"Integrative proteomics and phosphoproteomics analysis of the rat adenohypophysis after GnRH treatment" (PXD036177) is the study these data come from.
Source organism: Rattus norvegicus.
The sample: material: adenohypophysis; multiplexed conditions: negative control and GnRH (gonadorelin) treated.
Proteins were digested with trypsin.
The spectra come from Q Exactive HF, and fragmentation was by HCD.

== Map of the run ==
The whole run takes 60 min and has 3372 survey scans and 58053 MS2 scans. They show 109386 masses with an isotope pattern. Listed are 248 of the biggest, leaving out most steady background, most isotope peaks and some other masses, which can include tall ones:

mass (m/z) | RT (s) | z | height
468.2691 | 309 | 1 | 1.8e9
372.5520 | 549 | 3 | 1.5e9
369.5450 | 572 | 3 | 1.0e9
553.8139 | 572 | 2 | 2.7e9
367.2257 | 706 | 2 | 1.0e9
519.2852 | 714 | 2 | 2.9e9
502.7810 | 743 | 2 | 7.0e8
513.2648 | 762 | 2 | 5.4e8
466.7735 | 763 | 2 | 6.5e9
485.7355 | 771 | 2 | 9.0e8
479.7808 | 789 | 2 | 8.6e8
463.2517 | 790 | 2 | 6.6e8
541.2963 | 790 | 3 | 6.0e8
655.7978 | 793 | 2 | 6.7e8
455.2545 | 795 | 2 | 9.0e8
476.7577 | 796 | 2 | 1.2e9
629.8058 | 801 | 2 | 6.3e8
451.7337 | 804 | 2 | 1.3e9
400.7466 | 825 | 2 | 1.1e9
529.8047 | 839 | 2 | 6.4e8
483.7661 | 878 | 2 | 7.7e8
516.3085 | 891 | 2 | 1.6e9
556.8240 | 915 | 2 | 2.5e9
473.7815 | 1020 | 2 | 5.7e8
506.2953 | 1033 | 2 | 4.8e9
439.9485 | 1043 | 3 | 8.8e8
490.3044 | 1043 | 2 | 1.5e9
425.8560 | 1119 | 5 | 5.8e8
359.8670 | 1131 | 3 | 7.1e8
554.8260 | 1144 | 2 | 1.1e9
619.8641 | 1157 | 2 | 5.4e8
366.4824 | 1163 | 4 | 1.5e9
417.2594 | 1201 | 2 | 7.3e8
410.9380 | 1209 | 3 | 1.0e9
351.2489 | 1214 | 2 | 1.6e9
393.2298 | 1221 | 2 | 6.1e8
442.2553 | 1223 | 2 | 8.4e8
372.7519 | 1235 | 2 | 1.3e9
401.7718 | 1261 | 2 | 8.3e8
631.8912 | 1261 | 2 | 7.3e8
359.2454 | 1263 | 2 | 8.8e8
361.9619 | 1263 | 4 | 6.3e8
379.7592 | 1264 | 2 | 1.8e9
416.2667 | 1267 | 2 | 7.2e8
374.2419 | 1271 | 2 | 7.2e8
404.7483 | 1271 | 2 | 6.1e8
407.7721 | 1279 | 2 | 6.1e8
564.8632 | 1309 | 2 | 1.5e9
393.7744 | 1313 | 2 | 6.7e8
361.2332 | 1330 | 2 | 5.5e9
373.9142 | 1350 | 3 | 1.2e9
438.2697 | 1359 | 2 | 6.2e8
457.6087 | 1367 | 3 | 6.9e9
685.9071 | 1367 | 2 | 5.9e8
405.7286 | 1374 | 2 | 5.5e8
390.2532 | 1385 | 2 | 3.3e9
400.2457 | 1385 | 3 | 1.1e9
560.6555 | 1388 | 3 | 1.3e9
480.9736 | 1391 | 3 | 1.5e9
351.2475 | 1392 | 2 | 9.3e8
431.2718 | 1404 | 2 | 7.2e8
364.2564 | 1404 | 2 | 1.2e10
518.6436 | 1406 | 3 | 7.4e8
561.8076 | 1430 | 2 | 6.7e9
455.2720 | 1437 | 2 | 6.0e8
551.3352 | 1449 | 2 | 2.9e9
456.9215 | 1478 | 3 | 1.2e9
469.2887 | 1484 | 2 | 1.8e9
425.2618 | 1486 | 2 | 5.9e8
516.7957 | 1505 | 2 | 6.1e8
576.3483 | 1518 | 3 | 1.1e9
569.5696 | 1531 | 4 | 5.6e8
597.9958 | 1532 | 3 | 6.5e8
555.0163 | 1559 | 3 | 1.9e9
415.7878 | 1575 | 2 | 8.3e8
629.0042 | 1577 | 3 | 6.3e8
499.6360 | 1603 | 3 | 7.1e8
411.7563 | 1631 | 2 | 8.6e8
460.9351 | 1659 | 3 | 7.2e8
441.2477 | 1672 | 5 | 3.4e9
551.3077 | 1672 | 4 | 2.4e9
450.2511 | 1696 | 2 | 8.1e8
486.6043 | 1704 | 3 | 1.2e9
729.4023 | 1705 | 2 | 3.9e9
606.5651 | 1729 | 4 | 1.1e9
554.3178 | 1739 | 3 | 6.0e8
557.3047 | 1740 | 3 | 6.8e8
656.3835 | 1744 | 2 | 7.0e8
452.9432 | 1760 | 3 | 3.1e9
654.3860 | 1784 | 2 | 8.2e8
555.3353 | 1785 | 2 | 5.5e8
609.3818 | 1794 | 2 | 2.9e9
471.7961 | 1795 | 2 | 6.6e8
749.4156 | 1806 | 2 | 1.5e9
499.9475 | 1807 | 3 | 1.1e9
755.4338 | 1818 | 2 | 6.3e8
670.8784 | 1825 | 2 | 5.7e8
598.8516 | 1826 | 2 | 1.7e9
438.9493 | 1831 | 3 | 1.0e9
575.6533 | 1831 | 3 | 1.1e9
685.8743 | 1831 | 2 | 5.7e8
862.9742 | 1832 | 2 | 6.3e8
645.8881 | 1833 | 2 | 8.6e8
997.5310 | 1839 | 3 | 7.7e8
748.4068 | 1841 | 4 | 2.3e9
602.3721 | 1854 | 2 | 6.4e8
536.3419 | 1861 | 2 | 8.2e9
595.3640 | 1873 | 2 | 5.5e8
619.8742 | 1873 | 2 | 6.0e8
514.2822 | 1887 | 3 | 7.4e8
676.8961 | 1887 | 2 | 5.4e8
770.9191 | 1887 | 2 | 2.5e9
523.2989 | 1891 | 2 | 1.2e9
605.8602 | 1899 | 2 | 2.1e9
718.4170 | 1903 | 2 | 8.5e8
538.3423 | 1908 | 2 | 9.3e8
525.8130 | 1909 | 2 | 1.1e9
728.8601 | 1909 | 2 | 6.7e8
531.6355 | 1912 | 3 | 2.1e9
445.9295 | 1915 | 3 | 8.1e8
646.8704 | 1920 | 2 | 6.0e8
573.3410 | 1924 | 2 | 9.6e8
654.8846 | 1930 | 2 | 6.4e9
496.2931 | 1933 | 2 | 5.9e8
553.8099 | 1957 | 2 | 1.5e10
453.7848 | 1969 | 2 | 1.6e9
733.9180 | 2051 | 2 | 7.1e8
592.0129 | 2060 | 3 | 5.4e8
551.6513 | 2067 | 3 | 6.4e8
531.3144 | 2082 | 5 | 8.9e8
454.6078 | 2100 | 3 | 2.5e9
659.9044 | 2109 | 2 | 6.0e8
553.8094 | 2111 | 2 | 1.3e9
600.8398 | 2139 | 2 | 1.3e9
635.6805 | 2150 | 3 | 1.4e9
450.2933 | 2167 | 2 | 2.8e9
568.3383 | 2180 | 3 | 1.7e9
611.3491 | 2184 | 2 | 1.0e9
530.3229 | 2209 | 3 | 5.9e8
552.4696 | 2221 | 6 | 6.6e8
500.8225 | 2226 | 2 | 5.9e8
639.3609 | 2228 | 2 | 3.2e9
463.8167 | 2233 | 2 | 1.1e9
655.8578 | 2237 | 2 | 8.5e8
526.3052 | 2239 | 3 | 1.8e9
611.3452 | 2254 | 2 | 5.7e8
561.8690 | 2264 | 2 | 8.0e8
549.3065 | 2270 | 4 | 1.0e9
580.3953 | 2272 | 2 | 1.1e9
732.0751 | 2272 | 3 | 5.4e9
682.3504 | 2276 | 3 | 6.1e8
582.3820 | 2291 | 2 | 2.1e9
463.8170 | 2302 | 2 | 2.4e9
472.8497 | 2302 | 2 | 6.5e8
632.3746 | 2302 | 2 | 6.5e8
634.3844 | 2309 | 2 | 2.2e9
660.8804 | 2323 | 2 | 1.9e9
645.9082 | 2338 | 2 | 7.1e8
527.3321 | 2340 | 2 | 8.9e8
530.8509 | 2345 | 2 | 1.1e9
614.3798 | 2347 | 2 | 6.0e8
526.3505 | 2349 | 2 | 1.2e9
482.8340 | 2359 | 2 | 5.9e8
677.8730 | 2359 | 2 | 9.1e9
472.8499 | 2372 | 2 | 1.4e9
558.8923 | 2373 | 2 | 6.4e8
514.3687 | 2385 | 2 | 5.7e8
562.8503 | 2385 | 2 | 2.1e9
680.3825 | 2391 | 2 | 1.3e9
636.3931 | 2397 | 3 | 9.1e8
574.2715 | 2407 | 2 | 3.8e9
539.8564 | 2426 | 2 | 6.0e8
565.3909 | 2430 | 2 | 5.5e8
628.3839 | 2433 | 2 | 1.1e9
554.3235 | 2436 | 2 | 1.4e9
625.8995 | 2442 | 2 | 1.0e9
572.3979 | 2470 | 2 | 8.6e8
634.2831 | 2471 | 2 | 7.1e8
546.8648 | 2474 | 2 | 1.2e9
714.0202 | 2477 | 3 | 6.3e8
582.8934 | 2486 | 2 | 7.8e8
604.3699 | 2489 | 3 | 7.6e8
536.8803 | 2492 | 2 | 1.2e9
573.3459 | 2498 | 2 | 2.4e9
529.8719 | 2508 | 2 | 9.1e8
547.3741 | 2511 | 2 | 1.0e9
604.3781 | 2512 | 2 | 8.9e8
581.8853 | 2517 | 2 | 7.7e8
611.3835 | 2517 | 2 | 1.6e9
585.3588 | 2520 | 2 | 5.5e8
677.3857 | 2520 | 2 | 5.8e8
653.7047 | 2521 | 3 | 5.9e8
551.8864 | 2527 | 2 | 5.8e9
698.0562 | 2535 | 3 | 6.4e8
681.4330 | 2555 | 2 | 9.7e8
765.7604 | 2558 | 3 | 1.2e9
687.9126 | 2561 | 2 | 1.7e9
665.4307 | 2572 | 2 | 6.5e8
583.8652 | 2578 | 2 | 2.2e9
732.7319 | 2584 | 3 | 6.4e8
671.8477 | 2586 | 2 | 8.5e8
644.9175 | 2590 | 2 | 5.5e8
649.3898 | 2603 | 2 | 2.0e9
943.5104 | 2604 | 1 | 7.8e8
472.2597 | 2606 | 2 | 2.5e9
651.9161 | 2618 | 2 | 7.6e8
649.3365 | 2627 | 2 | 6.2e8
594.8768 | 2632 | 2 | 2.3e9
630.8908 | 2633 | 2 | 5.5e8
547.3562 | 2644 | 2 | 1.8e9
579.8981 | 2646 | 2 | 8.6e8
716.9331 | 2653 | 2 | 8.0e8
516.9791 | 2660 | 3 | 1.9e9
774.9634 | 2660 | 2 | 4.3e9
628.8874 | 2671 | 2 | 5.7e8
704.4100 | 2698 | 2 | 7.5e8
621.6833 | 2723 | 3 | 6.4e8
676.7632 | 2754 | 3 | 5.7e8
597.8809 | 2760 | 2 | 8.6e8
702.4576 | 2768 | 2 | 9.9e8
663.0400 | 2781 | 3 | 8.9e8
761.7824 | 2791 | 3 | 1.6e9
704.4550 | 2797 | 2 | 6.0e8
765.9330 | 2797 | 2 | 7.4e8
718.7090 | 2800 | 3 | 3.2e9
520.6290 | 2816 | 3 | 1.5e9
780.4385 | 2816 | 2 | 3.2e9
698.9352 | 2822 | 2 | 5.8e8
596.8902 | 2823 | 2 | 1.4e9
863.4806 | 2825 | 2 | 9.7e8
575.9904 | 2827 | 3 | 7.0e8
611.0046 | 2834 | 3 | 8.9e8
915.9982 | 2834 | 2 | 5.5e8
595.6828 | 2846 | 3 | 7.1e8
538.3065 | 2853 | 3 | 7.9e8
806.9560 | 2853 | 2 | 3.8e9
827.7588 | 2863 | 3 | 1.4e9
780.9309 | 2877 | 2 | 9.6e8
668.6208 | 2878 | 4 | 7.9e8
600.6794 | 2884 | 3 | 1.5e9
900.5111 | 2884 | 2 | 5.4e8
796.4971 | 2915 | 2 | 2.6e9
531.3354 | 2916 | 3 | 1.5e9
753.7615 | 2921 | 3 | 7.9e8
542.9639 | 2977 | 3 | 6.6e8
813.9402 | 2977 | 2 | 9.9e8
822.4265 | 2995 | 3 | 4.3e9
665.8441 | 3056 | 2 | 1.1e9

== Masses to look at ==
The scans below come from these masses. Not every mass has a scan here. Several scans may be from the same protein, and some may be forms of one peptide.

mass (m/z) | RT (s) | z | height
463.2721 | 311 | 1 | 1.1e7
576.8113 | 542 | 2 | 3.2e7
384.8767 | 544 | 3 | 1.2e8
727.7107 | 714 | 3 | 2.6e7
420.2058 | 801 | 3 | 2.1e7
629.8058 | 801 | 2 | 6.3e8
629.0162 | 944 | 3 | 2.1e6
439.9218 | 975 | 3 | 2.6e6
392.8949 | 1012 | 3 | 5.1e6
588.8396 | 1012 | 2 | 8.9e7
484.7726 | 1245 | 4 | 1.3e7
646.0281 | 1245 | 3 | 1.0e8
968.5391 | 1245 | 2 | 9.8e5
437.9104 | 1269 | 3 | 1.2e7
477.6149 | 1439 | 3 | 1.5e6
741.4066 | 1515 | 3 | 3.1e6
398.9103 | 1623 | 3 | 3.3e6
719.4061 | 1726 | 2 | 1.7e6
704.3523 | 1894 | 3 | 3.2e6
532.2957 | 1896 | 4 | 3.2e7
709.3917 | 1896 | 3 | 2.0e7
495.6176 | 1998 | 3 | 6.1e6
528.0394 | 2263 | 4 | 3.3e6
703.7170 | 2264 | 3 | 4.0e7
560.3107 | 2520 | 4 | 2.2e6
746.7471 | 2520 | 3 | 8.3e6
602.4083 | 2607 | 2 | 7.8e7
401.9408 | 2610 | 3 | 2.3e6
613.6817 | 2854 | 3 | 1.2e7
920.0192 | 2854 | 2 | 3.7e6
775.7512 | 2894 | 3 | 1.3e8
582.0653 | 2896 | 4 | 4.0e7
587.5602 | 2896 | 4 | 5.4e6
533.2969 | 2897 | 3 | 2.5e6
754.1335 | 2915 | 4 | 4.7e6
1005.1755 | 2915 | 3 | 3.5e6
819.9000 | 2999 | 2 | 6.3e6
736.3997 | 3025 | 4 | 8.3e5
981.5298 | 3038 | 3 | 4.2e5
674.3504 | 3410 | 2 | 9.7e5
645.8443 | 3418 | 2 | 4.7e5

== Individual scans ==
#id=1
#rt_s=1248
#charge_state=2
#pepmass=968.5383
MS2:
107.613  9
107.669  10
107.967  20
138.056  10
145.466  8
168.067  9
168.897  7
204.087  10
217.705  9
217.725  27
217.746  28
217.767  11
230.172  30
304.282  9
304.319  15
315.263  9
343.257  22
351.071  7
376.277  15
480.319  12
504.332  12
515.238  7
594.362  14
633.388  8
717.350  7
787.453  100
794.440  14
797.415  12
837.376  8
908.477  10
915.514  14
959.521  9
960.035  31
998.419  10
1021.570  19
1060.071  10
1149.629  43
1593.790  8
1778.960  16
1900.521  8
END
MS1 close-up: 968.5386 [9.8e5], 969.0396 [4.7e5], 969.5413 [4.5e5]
ID: (+229.16)-IHNAENIQPGEQK(+229.16) (confident, 99%)
Peak annotations: 230.172 = intact tag, 315.263 = a1, 343.257 = b1, 376.277 = y1, 480.319 = b2, 504.332 = y2, 594.362 = b3, 633.388 = y3, 787.453 = y5, 794.440 = b5, 797.415 = y12 2+, 908.477 = b6, 915.514 = y6, 959.521 = parent-H2O 2+, 960.035 = parent-NH3 2+, 1021.570 = b7, 1149.629 = b8

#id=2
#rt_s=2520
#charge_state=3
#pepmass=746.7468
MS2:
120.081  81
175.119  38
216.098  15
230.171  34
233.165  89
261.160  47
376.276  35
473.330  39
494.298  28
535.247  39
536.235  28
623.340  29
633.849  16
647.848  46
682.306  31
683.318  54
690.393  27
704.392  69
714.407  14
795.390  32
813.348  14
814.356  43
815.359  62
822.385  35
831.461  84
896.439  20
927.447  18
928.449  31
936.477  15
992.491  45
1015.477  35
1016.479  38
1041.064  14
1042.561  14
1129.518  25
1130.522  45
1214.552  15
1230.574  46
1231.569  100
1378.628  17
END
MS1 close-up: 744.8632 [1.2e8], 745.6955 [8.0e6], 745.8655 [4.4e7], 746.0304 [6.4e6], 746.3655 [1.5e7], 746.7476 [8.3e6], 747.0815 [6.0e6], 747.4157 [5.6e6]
ID: (+229.16)-GDLK(+229.16)DC(+57.02)FIPC(+57.02)TPK(+229.16) (fairly confident, 90%)
Peak annotations: 120.081 = F immonium, 230.171 = intact tag, 376.276 = y1, 473.330 = y2, 494.298 = b5 2+, 647.848 = b7 2+, 704.392 = b8 2+, 831.461 = y5

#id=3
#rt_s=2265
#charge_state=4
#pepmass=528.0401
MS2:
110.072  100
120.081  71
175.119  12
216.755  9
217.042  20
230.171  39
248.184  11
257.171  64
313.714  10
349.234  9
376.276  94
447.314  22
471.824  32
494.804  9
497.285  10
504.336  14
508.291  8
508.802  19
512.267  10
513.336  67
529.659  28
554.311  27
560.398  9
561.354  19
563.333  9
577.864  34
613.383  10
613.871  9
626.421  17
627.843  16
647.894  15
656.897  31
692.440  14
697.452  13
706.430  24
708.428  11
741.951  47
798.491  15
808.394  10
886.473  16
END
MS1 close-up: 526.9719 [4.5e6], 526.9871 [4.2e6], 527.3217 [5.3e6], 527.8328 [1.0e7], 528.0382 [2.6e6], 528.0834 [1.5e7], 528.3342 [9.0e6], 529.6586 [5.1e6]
ID: (+229.16)-AITHLNNNFM(+15.99)FGQK(+229.16) (confident, 99%)
Peak annotations: 110.072 = H immonium, 120.081 = F immonium, 230.171 = intact tag, 376.276 = y1, 497.285 = b7 2+, 504.336 = y2, 554.311 = b8 2+, 561.354 = y3, 627.843 = b9 2+, 708.428 = y4

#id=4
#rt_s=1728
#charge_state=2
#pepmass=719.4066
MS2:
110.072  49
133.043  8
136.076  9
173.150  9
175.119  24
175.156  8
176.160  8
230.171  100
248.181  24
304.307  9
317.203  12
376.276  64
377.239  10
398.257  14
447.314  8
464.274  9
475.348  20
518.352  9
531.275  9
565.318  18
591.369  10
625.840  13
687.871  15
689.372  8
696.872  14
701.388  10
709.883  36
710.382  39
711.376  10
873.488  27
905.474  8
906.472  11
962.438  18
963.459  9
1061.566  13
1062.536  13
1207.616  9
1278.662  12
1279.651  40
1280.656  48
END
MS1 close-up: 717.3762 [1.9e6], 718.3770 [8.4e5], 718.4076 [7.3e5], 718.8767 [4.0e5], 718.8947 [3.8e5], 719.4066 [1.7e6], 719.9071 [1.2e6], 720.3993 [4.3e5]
ID: (+229.16)-FSTPEQ(+0.98)AAK(+229.16) (fairly confident, 95%)
Peak annotations: 230.171 = intact tag, 376.276 = y1, 377.239 = b1, 447.314 = y2, 464.274 = b2, 518.352 = y3, 565.318 = b3, 873.488 = y6, 1061.566 = y8, 1062.536 = b8

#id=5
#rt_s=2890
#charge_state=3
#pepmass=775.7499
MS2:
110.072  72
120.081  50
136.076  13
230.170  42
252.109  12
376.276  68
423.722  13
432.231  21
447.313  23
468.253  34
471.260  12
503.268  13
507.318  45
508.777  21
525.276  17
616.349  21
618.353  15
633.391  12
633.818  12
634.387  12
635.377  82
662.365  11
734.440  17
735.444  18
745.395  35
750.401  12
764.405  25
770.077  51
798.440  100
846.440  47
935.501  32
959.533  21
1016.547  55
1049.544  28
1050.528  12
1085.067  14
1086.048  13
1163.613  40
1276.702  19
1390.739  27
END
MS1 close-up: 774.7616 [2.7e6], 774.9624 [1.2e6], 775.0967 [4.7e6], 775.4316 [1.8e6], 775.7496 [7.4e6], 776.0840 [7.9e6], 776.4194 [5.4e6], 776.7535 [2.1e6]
ID: (+229.16)-SDALETLGFLNHYQMK(+229.16) (confident, 99%)
Peak annotations: 110.072 = H immonium, 120.081 = F immonium, 136.076 = Y immonium, 230.170 = intact tag, 252.109 = int NH, 376.276 = y1, 432.231 = b2, 468.253 = y5 2+, 503.268 = b3, 507.318 = y2, 525.276 = y6 2+, 616.349 = b4, 618.353 = y3-NH3, 635.377 = y3, 745.395 = b5, 764.405 = b12 2+, 770.077 = parent-NH3 3+, 798.440 = y4, 846.440 = b6, 935.501 = y5, 959.533 = b7, 1016.547 = b8, 1049.544 = y6, 1163.613 = b9, 1276.702 = b10, 1390.739 = b11

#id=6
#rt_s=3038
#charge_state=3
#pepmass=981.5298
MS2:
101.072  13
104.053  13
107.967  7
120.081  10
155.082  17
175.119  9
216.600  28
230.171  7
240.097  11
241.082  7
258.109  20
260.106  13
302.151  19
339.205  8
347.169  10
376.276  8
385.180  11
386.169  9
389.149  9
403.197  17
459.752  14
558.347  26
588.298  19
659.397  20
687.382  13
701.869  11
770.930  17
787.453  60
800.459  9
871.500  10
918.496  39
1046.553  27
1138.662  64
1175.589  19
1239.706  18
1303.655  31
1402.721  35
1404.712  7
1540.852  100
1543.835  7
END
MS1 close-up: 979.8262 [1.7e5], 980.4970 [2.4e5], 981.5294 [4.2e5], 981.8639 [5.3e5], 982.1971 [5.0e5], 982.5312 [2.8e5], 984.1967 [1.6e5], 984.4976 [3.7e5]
ID: (+229.16)-TQVTQMQEQVPGFTPGLAILQVGDR (confident, 99%)
Peak annotations: 101.072 = Q immonium, 104.053 = M immonium, 120.081 = F immonium, 155.082 = int PG, 175.119 = y1, 230.171 = intact tag, 240.097 = int QE-H2O, 258.109 = int QE, 260.106 = int QM, 302.151 = int PGF, 339.205 = int PGLA, 347.169 = y3, 386.169 = int QEQ, 389.149 = int MQE, 403.197 = int PGFT, 558.347 = b3, 659.397 = b4, 687.382 = y6, 770.930 = y15 2+, 787.453 = b5, 800.459 = y7, 871.500 = y8, 918.496 = b6, 1046.553 = b7, 1138.662 = y11, 1175.589 = b8, 1239.706 = y12, 1303.655 = b9, 1402.721 = b10, 1540.852 = y15

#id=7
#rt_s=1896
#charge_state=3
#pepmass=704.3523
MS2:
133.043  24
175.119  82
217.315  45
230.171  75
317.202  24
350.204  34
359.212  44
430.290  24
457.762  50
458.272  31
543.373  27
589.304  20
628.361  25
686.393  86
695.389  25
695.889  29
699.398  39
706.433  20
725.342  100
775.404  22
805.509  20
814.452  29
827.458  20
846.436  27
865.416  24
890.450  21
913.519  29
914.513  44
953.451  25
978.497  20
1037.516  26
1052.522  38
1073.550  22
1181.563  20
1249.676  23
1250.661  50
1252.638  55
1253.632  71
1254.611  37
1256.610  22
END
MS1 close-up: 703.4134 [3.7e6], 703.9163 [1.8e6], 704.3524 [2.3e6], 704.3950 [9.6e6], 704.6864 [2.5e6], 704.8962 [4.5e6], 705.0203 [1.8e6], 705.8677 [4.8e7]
ID: (+229.16)-NGVQAM(+15.99)VEFDSVQSAQR (confident, 99%)
Peak annotations: 175.119 = y1, 230.171 = intact tag, 589.304 = y5, 628.361 = b4, 699.398 = b5, 775.404 = y7, 846.436 = b6

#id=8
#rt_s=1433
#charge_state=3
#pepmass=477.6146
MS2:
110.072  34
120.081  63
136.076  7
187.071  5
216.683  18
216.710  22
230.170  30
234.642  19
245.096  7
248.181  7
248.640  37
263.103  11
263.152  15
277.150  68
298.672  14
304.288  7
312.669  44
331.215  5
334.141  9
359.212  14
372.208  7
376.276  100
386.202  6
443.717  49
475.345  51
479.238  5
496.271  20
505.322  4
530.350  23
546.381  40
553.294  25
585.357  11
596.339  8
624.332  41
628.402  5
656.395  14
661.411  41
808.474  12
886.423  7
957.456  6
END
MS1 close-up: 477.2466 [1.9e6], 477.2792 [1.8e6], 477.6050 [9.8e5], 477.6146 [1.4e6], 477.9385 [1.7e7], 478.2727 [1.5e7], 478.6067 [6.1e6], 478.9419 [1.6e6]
ID: (+229.16)-EHGAFNAVK(+229.16) (fairly confident, 90%)
Peak annotations: 110.072 = H immonium, 120.081 = F immonium, 230.170 = intact tag, 248.640 = b2 2+, 277.150 = b3 2+, 312.669 = b4 2+, 331.215 = a1, 359.212 = b1, 376.276 = y1, 386.202 = b5 2+, 475.345 = y2, 496.271 = b2, 546.381 = y3, 553.294 = b3, 596.339 = a4, 624.332 = b4

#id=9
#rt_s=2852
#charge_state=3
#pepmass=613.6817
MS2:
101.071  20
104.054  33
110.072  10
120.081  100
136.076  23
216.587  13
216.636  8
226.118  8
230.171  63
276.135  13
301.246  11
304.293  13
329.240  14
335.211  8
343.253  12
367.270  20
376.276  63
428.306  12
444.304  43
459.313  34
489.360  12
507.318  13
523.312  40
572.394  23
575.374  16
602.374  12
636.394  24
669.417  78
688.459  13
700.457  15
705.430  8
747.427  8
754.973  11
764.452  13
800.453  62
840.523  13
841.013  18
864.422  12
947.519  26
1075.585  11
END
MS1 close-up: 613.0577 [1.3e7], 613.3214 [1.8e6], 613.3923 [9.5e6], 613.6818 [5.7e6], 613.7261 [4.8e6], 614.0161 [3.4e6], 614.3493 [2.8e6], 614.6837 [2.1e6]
ID: (+229.16)-LTPQMFQQLM(+15.99)K(+229.16) (confident, 99%)
Peak annotations: 101.071 = Q immonium, 104.054 = M immonium, 120.081 = F immonium, 226.118 = int PQ, 230.171 = intact tag, 276.135 = int FQ, 343.253 = b1, 376.276 = y1, 444.304 = b2, 459.313 = y2-CH4SO, 523.312 = y2, 572.394 = y3-CH4SO, 636.394 = y3, 669.417 = b4, 700.457 = y4-CH4SO, 747.427 = y4-NH3, 764.452 = y4, 800.453 = b5, 947.519 = b6, 1075.585 = b7

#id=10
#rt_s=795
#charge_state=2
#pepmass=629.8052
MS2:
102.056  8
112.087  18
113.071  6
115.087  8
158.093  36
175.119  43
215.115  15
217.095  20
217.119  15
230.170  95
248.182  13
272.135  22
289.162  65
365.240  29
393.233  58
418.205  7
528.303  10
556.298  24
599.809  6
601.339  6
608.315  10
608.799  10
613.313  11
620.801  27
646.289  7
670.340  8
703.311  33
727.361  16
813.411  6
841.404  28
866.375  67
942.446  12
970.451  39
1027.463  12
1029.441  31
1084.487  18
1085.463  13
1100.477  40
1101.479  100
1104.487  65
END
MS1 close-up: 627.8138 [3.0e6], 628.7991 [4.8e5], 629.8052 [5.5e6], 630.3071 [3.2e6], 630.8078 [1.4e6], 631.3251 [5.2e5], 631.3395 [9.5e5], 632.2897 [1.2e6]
ID: (+229.16)-YYGGGNEGGR (confident, 99%)
Peak annotations: 102.056 = E immonium, 112.087 = R-NH3 immonium, 158.093 = y1-NH3, 175.119 = y1, 215.115 = y2-NH3, 230.170 = intact tag, 272.135 = y3-NH3, 289.162 = y3, 365.240 = a1, 393.233 = b1, 418.205 = y4, 528.303 = a2, 556.298 = b2, 613.313 = b3, 620.801 = parent-H2O 2+, 646.289 = y7, 670.340 = b4, 703.311 = y8, 727.361 = b5, 813.411 = a6, 841.404 = b6, 866.375 = y9, 942.446 = a7, 970.451 = b7, 1027.463 = b8, 1084.487 = b9

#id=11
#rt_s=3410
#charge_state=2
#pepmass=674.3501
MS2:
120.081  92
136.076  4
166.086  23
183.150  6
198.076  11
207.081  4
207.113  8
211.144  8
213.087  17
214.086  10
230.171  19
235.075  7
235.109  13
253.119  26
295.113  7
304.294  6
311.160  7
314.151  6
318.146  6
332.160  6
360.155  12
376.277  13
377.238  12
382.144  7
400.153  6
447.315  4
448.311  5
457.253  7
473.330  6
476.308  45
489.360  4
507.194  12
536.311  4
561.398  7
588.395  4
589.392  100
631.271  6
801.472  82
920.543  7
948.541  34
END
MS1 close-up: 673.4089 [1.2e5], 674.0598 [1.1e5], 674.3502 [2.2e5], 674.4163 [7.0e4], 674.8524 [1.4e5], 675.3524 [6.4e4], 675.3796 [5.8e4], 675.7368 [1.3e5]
ID: (+229.16)-FVIPDFM(+15.99)SF (confident, 99%)
Peak annotations: 120.081 = F immonium, 166.086 = y1, 183.150 = int IP-CO, 207.081 = int M(+15.99)S-CO, 211.144 = int IP, 213.087 = int PD, 230.171 = intact tag, 235.075 = int M(+15.99)S, 235.109 = y2-H2O, 253.119 = y2, 295.113 = int FM(+15.99), 360.155 = int PDF, 377.238 = b1, 382.144 = y3-H2O, 400.153 = y3, 448.311 = a2, 476.308 = b2, 507.194 = int PDFM(+15.99), 561.398 = a3, 589.392 = b3, 801.472 = b5, 920.543 = a6, 948.541 = b6

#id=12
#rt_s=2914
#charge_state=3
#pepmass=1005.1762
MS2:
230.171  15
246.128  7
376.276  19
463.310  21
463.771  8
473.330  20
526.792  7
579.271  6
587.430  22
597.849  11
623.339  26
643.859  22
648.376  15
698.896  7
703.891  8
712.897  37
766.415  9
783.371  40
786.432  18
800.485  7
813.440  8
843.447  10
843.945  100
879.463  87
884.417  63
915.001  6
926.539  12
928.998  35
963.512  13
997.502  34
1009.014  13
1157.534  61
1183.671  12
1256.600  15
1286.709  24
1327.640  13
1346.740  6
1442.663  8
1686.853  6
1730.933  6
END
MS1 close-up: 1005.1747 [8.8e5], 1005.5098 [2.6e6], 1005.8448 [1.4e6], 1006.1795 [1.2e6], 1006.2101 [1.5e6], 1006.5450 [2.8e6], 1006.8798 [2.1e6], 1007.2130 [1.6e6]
ID: (+229.16)-K(+229.16)PESFFTEFDAVC(+57.02)LTC(+57.02)C(+57.02)SK(+229.16) (confident, 99%)
Peak annotations: 230.171 = intact tag, 376.276 = y1, 463.310 = y2, 579.271 = y7 2+, 587.430 = b1, 597.849 = b6 2+, 623.339 = y3, 648.376 = b7 2+, 703.891 = b8-H2O 2+, 712.897 = b8 2+, 783.371 = y4, 786.432 = b9 2+, 843.945 = b10 2+, 879.463 = b11 2+, 884.417 = y5, 928.998 = b12 2+, 997.502 = y6, 1009.014 = b13 2+, 1157.534 = y7, 1256.600 = y8, 1327.640 = y9, 1442.663 = y10

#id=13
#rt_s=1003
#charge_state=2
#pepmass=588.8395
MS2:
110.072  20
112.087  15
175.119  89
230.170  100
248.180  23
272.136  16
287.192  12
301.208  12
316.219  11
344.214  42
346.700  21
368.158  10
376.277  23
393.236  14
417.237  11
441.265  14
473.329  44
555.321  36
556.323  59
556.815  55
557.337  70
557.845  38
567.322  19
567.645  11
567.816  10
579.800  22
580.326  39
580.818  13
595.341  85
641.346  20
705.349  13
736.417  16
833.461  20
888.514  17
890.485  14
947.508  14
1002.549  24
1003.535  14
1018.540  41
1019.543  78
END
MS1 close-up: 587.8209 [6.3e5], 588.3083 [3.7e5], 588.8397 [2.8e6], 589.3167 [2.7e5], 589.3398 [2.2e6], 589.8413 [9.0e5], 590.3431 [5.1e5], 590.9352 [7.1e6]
ID: (+229.16)-GGPPGPPVNR (confident, 99%)
Peak annotations: 112.087 = R-NH3 immonium, 175.119 = y1, 230.170 = intact tag, 272.136 = y2-NH3, 287.192 = b1, 316.219 = a2, 344.214 = b2, 417.237 = y8 2+, 441.265 = b3, 580.326 = parent-NH3 2+, 595.341 = b5, 736.417 = y7, 833.461 = y8, 888.514 = b8, 890.485 = y9, 1002.549 = b9

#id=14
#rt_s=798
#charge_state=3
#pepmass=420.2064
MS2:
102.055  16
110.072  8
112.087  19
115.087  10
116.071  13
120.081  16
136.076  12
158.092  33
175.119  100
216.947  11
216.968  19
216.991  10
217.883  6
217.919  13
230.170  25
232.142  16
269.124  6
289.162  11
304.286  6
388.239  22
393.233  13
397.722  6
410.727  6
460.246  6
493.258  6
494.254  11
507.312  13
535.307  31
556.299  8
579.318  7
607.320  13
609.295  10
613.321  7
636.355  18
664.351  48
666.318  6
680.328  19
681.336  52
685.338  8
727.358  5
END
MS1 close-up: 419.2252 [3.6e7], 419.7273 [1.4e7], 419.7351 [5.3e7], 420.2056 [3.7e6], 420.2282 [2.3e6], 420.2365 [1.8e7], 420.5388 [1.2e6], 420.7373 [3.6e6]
The same neutral mass as scan 10, at another charge and at about the same time. Recurring here: scan 10's b1, b2, b3, b5, y1 and y3.
ID: (+229.16)-YYGGGNEGGR (confident, 99%)
Peak annotations: 102.055 = E immonium, 112.087 = R-NH3 immonium, 136.076 = Y immonium, 158.092 = y1-NH3, 175.119 = y1, 230.170 = intact tag, 232.142 = y2, 289.162 = y3, 393.233 = b1, 556.299 = b2, 613.321 = b3, 727.358 = b5

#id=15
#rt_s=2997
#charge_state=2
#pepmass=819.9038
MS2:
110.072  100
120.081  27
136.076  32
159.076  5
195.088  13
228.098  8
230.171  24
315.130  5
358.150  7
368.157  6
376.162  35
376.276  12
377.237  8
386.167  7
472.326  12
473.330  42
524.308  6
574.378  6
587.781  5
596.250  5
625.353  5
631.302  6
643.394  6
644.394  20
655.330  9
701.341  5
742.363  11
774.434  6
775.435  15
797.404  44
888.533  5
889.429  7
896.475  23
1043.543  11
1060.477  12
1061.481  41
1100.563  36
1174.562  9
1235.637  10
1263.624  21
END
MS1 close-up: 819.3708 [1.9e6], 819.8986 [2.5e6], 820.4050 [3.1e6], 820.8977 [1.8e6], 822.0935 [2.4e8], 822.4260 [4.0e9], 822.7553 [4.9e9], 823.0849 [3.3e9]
ID: (+229.16)-FFTGDVFGYHGY (fairly confident, 90%)
Peak annotations: 110.072 = H immonium, 120.081 = F immonium, 136.076 = Y immonium, 159.076 = int TG, 195.088 = int HG, 230.171 = intact tag, 358.150 = y3-H2O, 376.162 = y3, 377.237 = b1, 524.308 = b2, 596.250 = y5, 625.353 = b3, 797.404 = b5, 896.475 = b6, 1043.543 = b7, 1100.563 = b8, 1235.637 = a9, 1263.624 = b9

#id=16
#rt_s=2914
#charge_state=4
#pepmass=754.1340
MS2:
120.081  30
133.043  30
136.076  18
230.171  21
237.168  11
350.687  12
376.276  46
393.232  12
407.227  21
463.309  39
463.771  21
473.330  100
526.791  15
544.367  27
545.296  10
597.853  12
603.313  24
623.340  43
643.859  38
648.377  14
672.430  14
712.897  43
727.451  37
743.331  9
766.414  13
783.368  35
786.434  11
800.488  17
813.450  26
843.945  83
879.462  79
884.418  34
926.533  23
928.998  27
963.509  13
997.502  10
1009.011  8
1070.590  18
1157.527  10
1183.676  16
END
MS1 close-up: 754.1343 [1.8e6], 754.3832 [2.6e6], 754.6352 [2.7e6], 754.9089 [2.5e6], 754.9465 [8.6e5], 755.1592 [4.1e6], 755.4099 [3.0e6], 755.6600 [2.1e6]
The same neutral mass as scan 12, in a different charge state and at about the same time. Shared peaks include that scan's b13 2+, y1, y2, y3, y4, y5, y6 and y7.
ID: (+229.16)-K(+229.16)PESFFTEFDAVC(+57.02)LTC(+57.02)C(+57.02)SK(+229.16) (confident, 99%)
Peak annotations: 120.081 = F immonium, 133.043 = C(cam) immonium, 230.171 = intact tag, 376.276 = y1, 463.309 = y2, 597.853 = b6 2+, 623.340 = y3, 648.377 = b7 2+, 712.897 = b8 2+, 783.368 = y4, 786.434 = b9 2+, 843.945 = b10 2+, 879.462 = b11 2+, 884.418 = y5, 928.998 = b12 2+, 997.502 = y6, 1009.011 = b13 2+, 1157.527 = y7
Probable co-eluting peptide: (+229.16)-VC(+57.02)NPIISGLYQGAGAPGAGGFGAQAPK(+229.16), charge 4, m/z 754.91; its peaks: 473.330 = y2, 544.367 = y3, 603.313 = b3, 672.430 = y4, 800.488 = y6, 813.450 = b5, 926.533 = b6, 1070.590 = b8, 1183.676 = b9

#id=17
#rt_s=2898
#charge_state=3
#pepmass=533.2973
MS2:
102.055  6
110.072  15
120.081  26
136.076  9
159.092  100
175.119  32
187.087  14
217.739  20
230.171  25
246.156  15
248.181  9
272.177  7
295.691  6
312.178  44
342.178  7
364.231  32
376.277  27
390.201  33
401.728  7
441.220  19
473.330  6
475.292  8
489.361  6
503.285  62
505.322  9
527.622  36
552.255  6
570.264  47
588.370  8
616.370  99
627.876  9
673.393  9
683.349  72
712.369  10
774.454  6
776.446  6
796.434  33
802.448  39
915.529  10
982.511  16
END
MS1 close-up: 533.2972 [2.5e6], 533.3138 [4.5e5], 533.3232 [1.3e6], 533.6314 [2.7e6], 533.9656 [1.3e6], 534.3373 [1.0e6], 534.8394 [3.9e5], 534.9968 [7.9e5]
ID: (+229.16)-C(+57.02)LIWLLEEHR (confident, 99%)
Peak annotations: 102.055 = E immonium, 110.072 = H immonium, 159.092 = W immonium, 175.119 = y1, 230.171 = intact tag, 312.178 = y2, 342.178 = y5 2+, 390.201 = b1, 441.220 = y3, 475.292 = a2, 503.285 = b2, 527.622 = parent-NH3 3+, 552.255 = y4-H2O, 570.264 = y4, 588.370 = a3, 616.370 = b3, 683.349 = y5, 774.454 = a4, 796.434 = y6, 802.448 = b4, 915.529 = b5, 982.511 = y7

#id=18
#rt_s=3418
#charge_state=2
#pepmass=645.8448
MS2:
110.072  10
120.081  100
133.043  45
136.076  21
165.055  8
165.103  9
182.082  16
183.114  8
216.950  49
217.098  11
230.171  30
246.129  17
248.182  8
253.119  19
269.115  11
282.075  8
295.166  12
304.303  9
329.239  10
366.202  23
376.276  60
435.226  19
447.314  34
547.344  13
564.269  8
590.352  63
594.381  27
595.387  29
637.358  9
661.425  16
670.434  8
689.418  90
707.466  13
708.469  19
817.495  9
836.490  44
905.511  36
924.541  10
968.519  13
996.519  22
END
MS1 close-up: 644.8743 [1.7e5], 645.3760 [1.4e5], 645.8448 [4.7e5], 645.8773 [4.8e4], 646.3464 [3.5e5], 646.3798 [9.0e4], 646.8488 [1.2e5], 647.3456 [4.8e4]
ID: (+229.16)-VFNVFC(+57.02)LY (confident, 99%)
Peak annotations: 120.081 = F immonium, 133.043 = C(cam) immonium, 136.076 = Y immonium, 182.082 = y1, 230.171 = intact tag, 295.166 = y2, 329.239 = b1, 590.352 = b3, 661.425 = a4, 689.418 = b4, 836.490 = b5, 968.519 = a6, 996.519 = b6

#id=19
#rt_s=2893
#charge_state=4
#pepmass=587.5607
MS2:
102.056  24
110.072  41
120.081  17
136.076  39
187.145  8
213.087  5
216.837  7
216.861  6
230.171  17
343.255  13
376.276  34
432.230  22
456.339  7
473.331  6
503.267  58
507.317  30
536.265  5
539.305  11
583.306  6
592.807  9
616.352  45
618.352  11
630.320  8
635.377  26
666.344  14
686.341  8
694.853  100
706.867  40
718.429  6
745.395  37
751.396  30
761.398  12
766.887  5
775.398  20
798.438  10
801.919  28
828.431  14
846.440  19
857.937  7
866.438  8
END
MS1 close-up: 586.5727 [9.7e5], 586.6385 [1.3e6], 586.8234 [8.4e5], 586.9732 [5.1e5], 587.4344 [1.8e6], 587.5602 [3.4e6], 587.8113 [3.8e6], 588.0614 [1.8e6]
ID: no peptide assigned

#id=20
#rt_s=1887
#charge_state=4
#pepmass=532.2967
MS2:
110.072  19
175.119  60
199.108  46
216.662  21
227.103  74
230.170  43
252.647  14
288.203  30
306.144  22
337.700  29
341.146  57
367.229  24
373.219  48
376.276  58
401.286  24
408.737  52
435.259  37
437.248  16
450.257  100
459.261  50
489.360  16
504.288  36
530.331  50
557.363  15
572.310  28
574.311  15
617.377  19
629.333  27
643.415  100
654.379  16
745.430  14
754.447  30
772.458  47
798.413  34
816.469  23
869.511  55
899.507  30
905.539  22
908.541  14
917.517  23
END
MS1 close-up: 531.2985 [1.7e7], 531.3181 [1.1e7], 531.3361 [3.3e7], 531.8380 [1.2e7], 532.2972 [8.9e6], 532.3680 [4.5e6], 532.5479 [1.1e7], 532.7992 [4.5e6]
ID: (+229.16)-HHLGAATPENPEIELLR (confident, 99%)
Peak annotations: 110.072 = H immonium, 175.119 = y1, 199.108 = int TP, 227.103 = int PE, 230.170 = intact tag, 252.647 = b2 2+, 288.203 = y2, 337.700 = b4 2+, 341.146 = int PEN, 367.229 = b1, 373.219 = b5 2+, 401.286 = y3, 408.737 = b6 2+, 435.259 = y7 2+, 450.257 = b7-H2O 2+, 459.261 = b7 2+, 504.288 = b2, 530.331 = y4, 572.310 = b9 2+, 617.377 = b3, 629.333 = b10 2+, 643.415 = y5, 745.430 = b5, 754.447 = y6-H2O, 772.458 = y6, 816.469 = b6, 869.511 = y7, 899.507 = b7-H2O, 917.517 = b7

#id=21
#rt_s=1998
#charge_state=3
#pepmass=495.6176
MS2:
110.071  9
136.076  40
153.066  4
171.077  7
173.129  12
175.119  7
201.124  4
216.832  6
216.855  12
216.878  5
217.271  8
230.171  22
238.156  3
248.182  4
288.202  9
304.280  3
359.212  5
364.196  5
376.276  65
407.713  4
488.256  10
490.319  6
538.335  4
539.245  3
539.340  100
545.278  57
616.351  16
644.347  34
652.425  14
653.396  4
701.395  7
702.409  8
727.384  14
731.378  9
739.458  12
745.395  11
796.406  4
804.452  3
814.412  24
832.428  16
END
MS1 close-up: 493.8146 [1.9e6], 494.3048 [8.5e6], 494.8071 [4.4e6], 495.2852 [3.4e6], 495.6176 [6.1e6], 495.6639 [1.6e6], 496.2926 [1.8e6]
ID: (+229.16)-EEGVTSLYK(+229.16) as its M+1 isotope (fairly confident, 90%)
Peak annotations: 136.076 = Y immonium, 173.129 = int VT-CO, 201.124 = int VT, 230.171 = intact tag, 359.212 = b1, 376.276 = y1, 488.256 = b2, 539.340 = y2, 545.278 = b3, 616.351 = a4, 644.347 = b4, 652.425 = y3, 727.384 = b5-H2O, 739.458 = y4, 745.395 = b5, 814.412 = b6-H2O, 832.428 = b6

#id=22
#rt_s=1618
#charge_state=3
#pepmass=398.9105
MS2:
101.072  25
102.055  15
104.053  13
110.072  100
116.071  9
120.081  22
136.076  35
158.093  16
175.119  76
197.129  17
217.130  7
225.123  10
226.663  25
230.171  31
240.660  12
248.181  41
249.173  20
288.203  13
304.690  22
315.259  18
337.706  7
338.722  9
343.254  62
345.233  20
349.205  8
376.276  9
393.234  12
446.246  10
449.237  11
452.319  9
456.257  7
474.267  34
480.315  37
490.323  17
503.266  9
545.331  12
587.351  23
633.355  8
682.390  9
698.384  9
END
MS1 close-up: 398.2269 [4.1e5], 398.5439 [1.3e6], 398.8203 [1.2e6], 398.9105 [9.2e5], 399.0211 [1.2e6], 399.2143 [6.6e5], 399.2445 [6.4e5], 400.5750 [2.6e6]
ID: (+229.16)-LHQLEGLR (confident, 99%)
Peak annotations: 101.072 = Q immonium, 102.055 = E immonium, 110.072 = H immonium, 158.093 = y1-NH3, 175.119 = y1, 230.171 = intact tag, 240.660 = b2 2+, 288.203 = y2, 304.690 = b3 2+, 315.259 = a1, 343.254 = b1, 349.205 = y6-H2O 2+, 393.234 = parent-NH3 3+, 452.319 = a2, 456.257 = y4-H2O, 474.267 = y4, 480.315 = b2, 587.351 = y5, 698.384 = y6-NH3

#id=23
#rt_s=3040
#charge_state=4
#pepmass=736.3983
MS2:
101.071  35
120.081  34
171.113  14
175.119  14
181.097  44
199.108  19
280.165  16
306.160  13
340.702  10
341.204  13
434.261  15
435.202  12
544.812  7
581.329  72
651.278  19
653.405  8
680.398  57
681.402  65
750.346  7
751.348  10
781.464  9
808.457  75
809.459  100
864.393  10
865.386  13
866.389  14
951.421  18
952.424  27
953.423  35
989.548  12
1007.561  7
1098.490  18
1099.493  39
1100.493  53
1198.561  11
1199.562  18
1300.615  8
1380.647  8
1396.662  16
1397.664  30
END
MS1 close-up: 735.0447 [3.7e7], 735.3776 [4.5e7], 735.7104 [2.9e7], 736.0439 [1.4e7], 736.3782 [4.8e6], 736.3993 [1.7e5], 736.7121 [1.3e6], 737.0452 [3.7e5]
ID: (+229.16)-TQVTQMQEQVPGFTPGLAILQVGDR (tentative, 60%) / (+229.16)-HERIHTGEK(+229.16)PYVC(+57.02)RQC(+57.02)GK(+229.16) (doubtful, 5%)
Another sequence also explains some of the peaks.
Peak annotations for the leading candidate: 101.071 = Q immonium, 120.081 = F immonium, 175.119 = y1
Probable co-eluting peptide: (+229.16)-GFFVQPTVFSNVTDEMR, charge 3, m/z 735.04; its peaks: 306.160 = y2, 434.261 = b2, 435.202 = y3, 581.329 = b3, 651.278 = y5, 680.398 = b4, 750.346 = y6, 808.457 = b5, 864.393 = y7, 951.421 = y8, 1098.490 = y9

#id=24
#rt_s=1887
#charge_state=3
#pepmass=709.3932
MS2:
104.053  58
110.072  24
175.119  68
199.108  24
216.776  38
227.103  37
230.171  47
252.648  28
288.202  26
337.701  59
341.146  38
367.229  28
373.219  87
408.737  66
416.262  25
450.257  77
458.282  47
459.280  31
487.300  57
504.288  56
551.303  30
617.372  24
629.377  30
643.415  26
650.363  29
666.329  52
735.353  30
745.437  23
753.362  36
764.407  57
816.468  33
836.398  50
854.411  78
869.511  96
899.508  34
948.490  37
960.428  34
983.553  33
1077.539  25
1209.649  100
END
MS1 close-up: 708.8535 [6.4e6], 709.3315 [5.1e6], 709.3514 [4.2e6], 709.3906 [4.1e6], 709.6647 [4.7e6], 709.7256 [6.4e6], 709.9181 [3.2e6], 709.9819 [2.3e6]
The same neutral mass as scan 20, in a different charge state and at about the same time. The peaks in common include that scan's b5, b5 2+, b6, b6 2+, y1, y2, y5 and y7.
ID: (+229.16)-HHLGAATPENPEIELLR (confident, 99%)
Peak annotations: 110.072 = H immonium, 175.119 = y1, 199.108 = int TP, 227.103 = int PE, 230.171 = intact tag, 252.648 = b2 2+, 288.202 = y2, 337.701 = b4 2+, 341.146 = int PEN, 367.229 = b1, 373.219 = b5 2+, 408.737 = b6 2+, 450.257 = b7-H2O 2+, 504.288 = b2, 617.372 = b3, 643.415 = y5, 745.437 = b5, 816.468 = b6, 869.511 = y7, 899.508 = b7-H2O, 983.553 = y8, 1209.649 = y10
Probable co-eluting peptide: (+229.16)-SAYDSTMETM(+15.99)NYAQIR, charge 3, m/z 709.33; its peaks: 416.262 = y3, 487.300 = y4, 551.303 = b3, 650.363 = y5, 666.329 = b4, 753.362 = b5, 764.407 = y6, 854.411 = b6

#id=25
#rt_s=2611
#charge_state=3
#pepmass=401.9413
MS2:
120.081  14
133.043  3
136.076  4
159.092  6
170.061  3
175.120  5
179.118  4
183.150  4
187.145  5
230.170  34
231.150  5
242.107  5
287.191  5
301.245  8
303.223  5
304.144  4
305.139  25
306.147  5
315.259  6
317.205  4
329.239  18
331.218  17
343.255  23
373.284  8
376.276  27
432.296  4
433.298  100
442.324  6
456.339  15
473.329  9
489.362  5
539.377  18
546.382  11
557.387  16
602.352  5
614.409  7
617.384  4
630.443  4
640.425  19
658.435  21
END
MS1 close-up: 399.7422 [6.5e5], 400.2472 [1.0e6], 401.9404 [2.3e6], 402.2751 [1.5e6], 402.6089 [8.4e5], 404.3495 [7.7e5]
ID: (+229.16)-LLTTIGK(+229.16) (fairly confident, 95%) / (+229.16)-ILTTLGK(+229.16) (doubtful, 5%)
Leucine and isoleucine cannot be told apart here.
Peak annotations for the leading candidate: 230.170 = intact tag, 315.259 = a1, 343.255 = b1, 376.276 = y1, 433.298 = y2, 456.339 = b2, 539.377 = b3-H2O, 546.382 = y3, 557.387 = b3, 630.443 = a4, 640.425 = b4-H2O, 658.435 = b4

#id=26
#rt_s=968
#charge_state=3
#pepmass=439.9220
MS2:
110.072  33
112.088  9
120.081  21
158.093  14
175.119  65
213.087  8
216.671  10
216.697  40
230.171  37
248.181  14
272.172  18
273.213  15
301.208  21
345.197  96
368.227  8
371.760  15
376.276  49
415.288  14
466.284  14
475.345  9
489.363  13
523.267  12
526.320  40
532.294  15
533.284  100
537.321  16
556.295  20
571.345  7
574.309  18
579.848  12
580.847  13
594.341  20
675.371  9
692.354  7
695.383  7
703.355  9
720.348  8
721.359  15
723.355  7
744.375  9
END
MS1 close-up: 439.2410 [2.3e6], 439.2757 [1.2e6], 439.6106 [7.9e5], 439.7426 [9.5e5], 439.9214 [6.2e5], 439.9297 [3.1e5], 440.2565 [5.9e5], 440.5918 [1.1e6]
ID: (+229.16)-APQPTGPPPAR (confident, 99%)
Peak annotations: 112.088 = R-NH3 immonium, 158.093 = y1-NH3, 175.119 = y1, 230.171 = intact tag, 273.213 = a1, 301.208 = b1, 526.320 = b3, 537.321 = y5, 594.341 = y6, 695.383 = y7

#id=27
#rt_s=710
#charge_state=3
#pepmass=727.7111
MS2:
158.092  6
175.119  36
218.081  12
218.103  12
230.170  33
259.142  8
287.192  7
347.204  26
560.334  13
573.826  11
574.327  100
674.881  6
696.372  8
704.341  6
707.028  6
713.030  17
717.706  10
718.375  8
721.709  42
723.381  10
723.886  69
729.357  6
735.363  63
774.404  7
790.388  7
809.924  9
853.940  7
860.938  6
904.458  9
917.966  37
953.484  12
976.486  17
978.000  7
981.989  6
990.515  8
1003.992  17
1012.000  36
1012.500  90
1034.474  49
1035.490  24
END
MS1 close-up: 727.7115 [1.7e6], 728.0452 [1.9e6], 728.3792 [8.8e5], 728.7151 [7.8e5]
ID: (+229.16)-GSSGGSGAK(+229.16)PSDTASEATR (confident, 99%)
Peak annotations: 158.092 = y1-NH3, 175.119 = y1, 230.170 = intact tag, 259.142 = y2-NH3, 287.192 = b1, 347.204 = y3, 574.327 = b9 2+, 696.372 = y11 2+, 721.709 = parent-H2O 3+, 723.381 = y12-NH3 2+, 723.886 = b12 2+, 735.363 = y7, 774.404 = b13 2+, 790.388 = b8, 809.924 = b14 2+, 860.938 = y16 2+, 904.458 = y17 2+, 917.966 = b16 2+, 953.484 = b17 2+, 1003.992 = b18 2+, 1034.474 = y10

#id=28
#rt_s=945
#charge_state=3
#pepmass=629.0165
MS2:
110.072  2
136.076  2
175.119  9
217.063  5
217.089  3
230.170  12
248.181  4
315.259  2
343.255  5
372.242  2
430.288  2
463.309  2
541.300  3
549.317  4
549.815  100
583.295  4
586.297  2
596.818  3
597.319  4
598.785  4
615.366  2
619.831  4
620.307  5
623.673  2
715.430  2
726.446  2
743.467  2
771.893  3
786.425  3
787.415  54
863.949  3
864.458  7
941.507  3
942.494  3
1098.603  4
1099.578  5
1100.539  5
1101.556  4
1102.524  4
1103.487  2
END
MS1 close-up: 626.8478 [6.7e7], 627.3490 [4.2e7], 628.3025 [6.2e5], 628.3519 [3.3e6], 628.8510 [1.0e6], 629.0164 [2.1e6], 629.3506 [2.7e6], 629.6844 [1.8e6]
ID: (+229.16)-LSGQGDPGSNPNK(+229.16)R (confident, 99%)
Peak annotations: 175.119 = y1, 230.170 = intact tag, 315.259 = a1, 343.255 = b1, 372.242 = y4 2+, 430.288 = b2, 541.300 = y8-NH3 2+, 549.815 = y8 2+, 615.366 = b4, 726.446 = y4-NH3, 743.467 = y4, 771.893 = y13 2+, 787.415 = b6

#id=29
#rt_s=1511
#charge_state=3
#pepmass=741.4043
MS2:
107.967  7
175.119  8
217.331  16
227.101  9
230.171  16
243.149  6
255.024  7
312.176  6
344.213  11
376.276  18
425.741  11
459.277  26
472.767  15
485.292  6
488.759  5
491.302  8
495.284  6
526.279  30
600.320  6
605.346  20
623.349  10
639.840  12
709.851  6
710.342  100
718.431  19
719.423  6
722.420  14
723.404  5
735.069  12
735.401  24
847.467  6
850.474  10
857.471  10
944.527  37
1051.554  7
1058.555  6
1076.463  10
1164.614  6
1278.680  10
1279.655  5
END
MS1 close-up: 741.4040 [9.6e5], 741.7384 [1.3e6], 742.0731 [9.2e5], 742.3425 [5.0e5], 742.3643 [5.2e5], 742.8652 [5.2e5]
ID: (+229.16)-QHGAVQSGGLNPELNDK(+229.16) (confident, 98%)
Peak annotations: 227.101 = int PE, 230.171 = intact tag, 312.176 = b4 2+, 376.276 = y1, 425.741 = b6 2+, 472.767 = y6 2+, 488.759 = b8-H2O 2+, 491.302 = y2, 495.284 = b2, 526.279 = b9 2+, 605.346 = y3, 623.349 = b4, 639.840 = b11 2+, 718.431 = y4, 722.420 = b5, 735.401 = parent-H2O 3+, 847.467 = y5, 850.474 = b6, 944.527 = y6, 1051.554 = b9, 1058.555 = y7, 1164.614 = b10, 1278.680 = b11

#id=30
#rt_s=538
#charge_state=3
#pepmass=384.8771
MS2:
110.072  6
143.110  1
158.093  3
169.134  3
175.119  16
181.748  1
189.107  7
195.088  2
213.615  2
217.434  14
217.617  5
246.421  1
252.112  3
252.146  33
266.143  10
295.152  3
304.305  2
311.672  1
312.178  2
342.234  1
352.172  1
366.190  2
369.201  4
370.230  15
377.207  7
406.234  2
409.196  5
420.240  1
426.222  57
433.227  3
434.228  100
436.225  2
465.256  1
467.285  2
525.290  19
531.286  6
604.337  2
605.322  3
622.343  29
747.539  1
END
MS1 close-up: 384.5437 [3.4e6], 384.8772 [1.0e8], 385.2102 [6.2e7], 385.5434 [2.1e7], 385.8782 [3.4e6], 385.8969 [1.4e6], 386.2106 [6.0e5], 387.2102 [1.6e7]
ID: (+229.16)-M(+15.99)GPPVGGHR (confident, 99%)
Peak annotations: 110.072 = H immonium, 158.093 = y1-NH3, 175.119 = y1, 195.088 = int GH, 213.615 = y4 2+, 252.112 = int GGH, 295.152 = y2-NH3, 311.672 = y6 2+, 312.178 = y2, 352.172 = y3-NH3, 369.201 = y3, 370.230 = b2-CH4SO, 377.207 = b1, 406.234 = a2, 409.196 = y4-NH3, 426.222 = y4, 434.228 = b2, 467.285 = b3-CH4SO, 525.290 = y5, 531.286 = b3, 605.322 = y6-NH3, 622.343 = y6

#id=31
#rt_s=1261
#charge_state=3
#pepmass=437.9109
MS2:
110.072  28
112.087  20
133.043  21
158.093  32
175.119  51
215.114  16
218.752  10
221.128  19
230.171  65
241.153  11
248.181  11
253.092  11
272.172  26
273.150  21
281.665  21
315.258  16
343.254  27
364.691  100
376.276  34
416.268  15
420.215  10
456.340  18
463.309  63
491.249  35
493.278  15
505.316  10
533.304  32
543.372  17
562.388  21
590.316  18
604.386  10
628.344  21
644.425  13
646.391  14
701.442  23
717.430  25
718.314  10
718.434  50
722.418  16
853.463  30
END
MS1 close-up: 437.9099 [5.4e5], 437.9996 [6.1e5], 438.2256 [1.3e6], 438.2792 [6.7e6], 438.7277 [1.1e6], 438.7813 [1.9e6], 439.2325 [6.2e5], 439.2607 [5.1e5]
ID: (+229.16)-M(+15.99)NVC(+57.02)VSK(+229.16) (confident, 98%)
Peak annotations: 133.043 = C(cam) immonium, 230.171 = intact tag, 376.276 = y1, 463.309 = y2, 491.249 = b2, 590.316 = b3, 722.418 = y4

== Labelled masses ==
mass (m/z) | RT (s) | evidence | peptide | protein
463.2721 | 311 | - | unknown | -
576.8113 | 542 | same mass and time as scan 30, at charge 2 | (+229.16)-M(+15.99)GPPVGGHR | Hnrnpl
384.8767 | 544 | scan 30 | (+229.16)-M(+15.99)GPPVGGHR | Hnrnpl
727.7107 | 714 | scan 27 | (+229.16)-GSSGGSGAK(+229.16)PSDTASEATR | Eif4g1
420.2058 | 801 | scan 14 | (+229.16)-YYGGGNEGGR | Hnrnpl
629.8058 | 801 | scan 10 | (+229.16)-YYGGGNEGGR | Hnrnpl
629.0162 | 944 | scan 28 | (+229.16)-LSGQGDPGSNPNK(+229.16)R | Hnrnpl
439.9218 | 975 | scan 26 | (+229.16)-APQPTGPPPAR | Eif4g1
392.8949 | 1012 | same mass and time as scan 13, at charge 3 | (+229.16)-GGPPGPPVNR | Eif4g1
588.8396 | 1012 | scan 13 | (+229.16)-GGPPGPPVNR | Eif4g1
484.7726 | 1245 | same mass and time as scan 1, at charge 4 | (+229.16)-IHNAENIQPGEQK(+229.16) | Eif4g1
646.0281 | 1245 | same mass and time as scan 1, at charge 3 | (+229.16)-IHNAENIQPGEQK(+229.16) | Eif4g1
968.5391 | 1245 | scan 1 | (+229.16)-IHNAENIQPGEQK(+229.16) | Eif4g1
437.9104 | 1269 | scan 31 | (+229.16)-M(+15.99)NVC(+57.02)VSK(+229.16) | Hnrnpl
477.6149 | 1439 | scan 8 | (+229.16)-EHGAFNAVK(+229.16) | a variant or close relative of Mthfd1
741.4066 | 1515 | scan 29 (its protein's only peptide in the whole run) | (+229.16)-QHGAVQSGGLNPELNDK(+229.16) | Trps1 (rests on one peptide)
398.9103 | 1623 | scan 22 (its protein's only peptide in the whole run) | (+229.16)-LHQLEGLR | Mocs1 (rests on one peptide)
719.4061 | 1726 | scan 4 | (+229.16)-FSTPEQ(+0.98)AAK(+229.16) | Hnrnpl
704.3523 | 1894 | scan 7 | (+229.16)-NGVQAM(+15.99)VEFDSVQSAQR | Hnrnpl
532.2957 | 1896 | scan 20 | (+229.16)-HHLGAATPENPEIELLR | Mycbp
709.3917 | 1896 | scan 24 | (+229.16)-HHLGAATPENPEIELLR | Mycbp
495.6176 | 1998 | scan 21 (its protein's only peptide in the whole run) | (+229.16)-EEGVTSLYK(+229.16) as its M+1 isotope | Slc25a20 (rests on one peptide)
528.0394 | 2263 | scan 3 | (+229.16)-AITHLNNNFM(+15.99)FGQK(+229.16) | Hnrnpl
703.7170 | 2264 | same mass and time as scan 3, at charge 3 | (+229.16)-AITHLNNNFM(+15.99)FGQK(+229.16) | Hnrnpl
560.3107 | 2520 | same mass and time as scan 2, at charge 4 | (+229.16)-GDLK(+229.16)DC(+57.02)FIPC(+57.02)TPK(+229.16) | Mthfd1
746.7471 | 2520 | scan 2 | (+229.16)-GDLK(+229.16)DC(+57.02)FIPC(+57.02)TPK(+229.16) | Mthfd1
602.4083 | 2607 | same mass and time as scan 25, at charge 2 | (+229.16)-LLTTIGK(+229.16) | Eif4g1
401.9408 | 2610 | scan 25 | (+229.16)-LLTTIGK(+229.16) | Eif4g1
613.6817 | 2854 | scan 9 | (+229.16)-LTPQMFQQLM(+15.99)K(+229.16) | Eif4g1
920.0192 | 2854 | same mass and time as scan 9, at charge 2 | (+229.16)-LTPQMFQQLM(+15.99)K(+229.16) | Eif4g1
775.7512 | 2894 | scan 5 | (+229.16)-SDALETLGFLNHYQMK(+229.16) | Hnrnpl
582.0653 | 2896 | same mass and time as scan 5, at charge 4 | (+229.16)-SDALETLGFLNHYQMK(+229.16) | Hnrnpl
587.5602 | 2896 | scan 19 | unknown | -
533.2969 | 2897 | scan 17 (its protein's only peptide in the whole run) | (+229.16)-C(+57.02)LIWLLEEHR | Ttc3 (rests on one peptide)
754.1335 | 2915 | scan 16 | (+229.16)-K(+229.16)PESFFTEFDAVC(+57.02)LTC(+57.02)C(+57.02)SK(+229.16) | Sae1
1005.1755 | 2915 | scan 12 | (+229.16)-K(+229.16)PESFFTEFDAVC(+57.02)LTC(+57.02)C(+57.02)SK(+229.16) | Sae1
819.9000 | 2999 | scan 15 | (+229.16)-FFTGDVFGYHGY | Sae1
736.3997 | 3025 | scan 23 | (+229.16)-TQVTQMQEQVPGFTPGLAILQVGDR (uncertain) | Mthfd1, if the peptide is right
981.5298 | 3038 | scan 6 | (+229.16)-TQVTQMQEQVPGFTPGLAILQVGDR | Mthfd1
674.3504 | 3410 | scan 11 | (+229.16)-FVIPDFM(+15.99)SF | Gls
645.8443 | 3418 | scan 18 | (+229.16)-VFNVFC(+57.02)LY | Hnrnpl

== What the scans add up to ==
- Scans 1, 9, 13, 25, 26 and 27: 6 peptides of Eukaryotic translation initiation factor 4 gamma 1 (Eif4g1, D3ZU13). These scans cover residues 4-14, 583-595, 774-784, 941-947, 1036-1045 and 1099-1117 of its 1599 residues.
- Scans 2, 6 and 8: 3 peptides of C-1-tetrahydrofolate synthase, cytoplasmic (Mthfd1, P27653) or of its close relatives. Scan 23 may belong here too.
- Scans 3, 4, 5, 7, 10, 14, 18, 28, 30 and 31: 9 peptides of Heterogeneous nuclear ribonucleoprotein L (Hnrnpl, F1LQ48). These scans cover residues 47-56, 227-243, 287-300, 379-387, 433-440, 469-489, 519-527 and 587-602 of its 623 residues.
- Scans 12, 15 and 16: 2 peptides of SUMO-activating enzyme subunit 1 (Sae1, Q6AXQ0). These scans cover residues 121-139 and 156-167 of its 349 residues.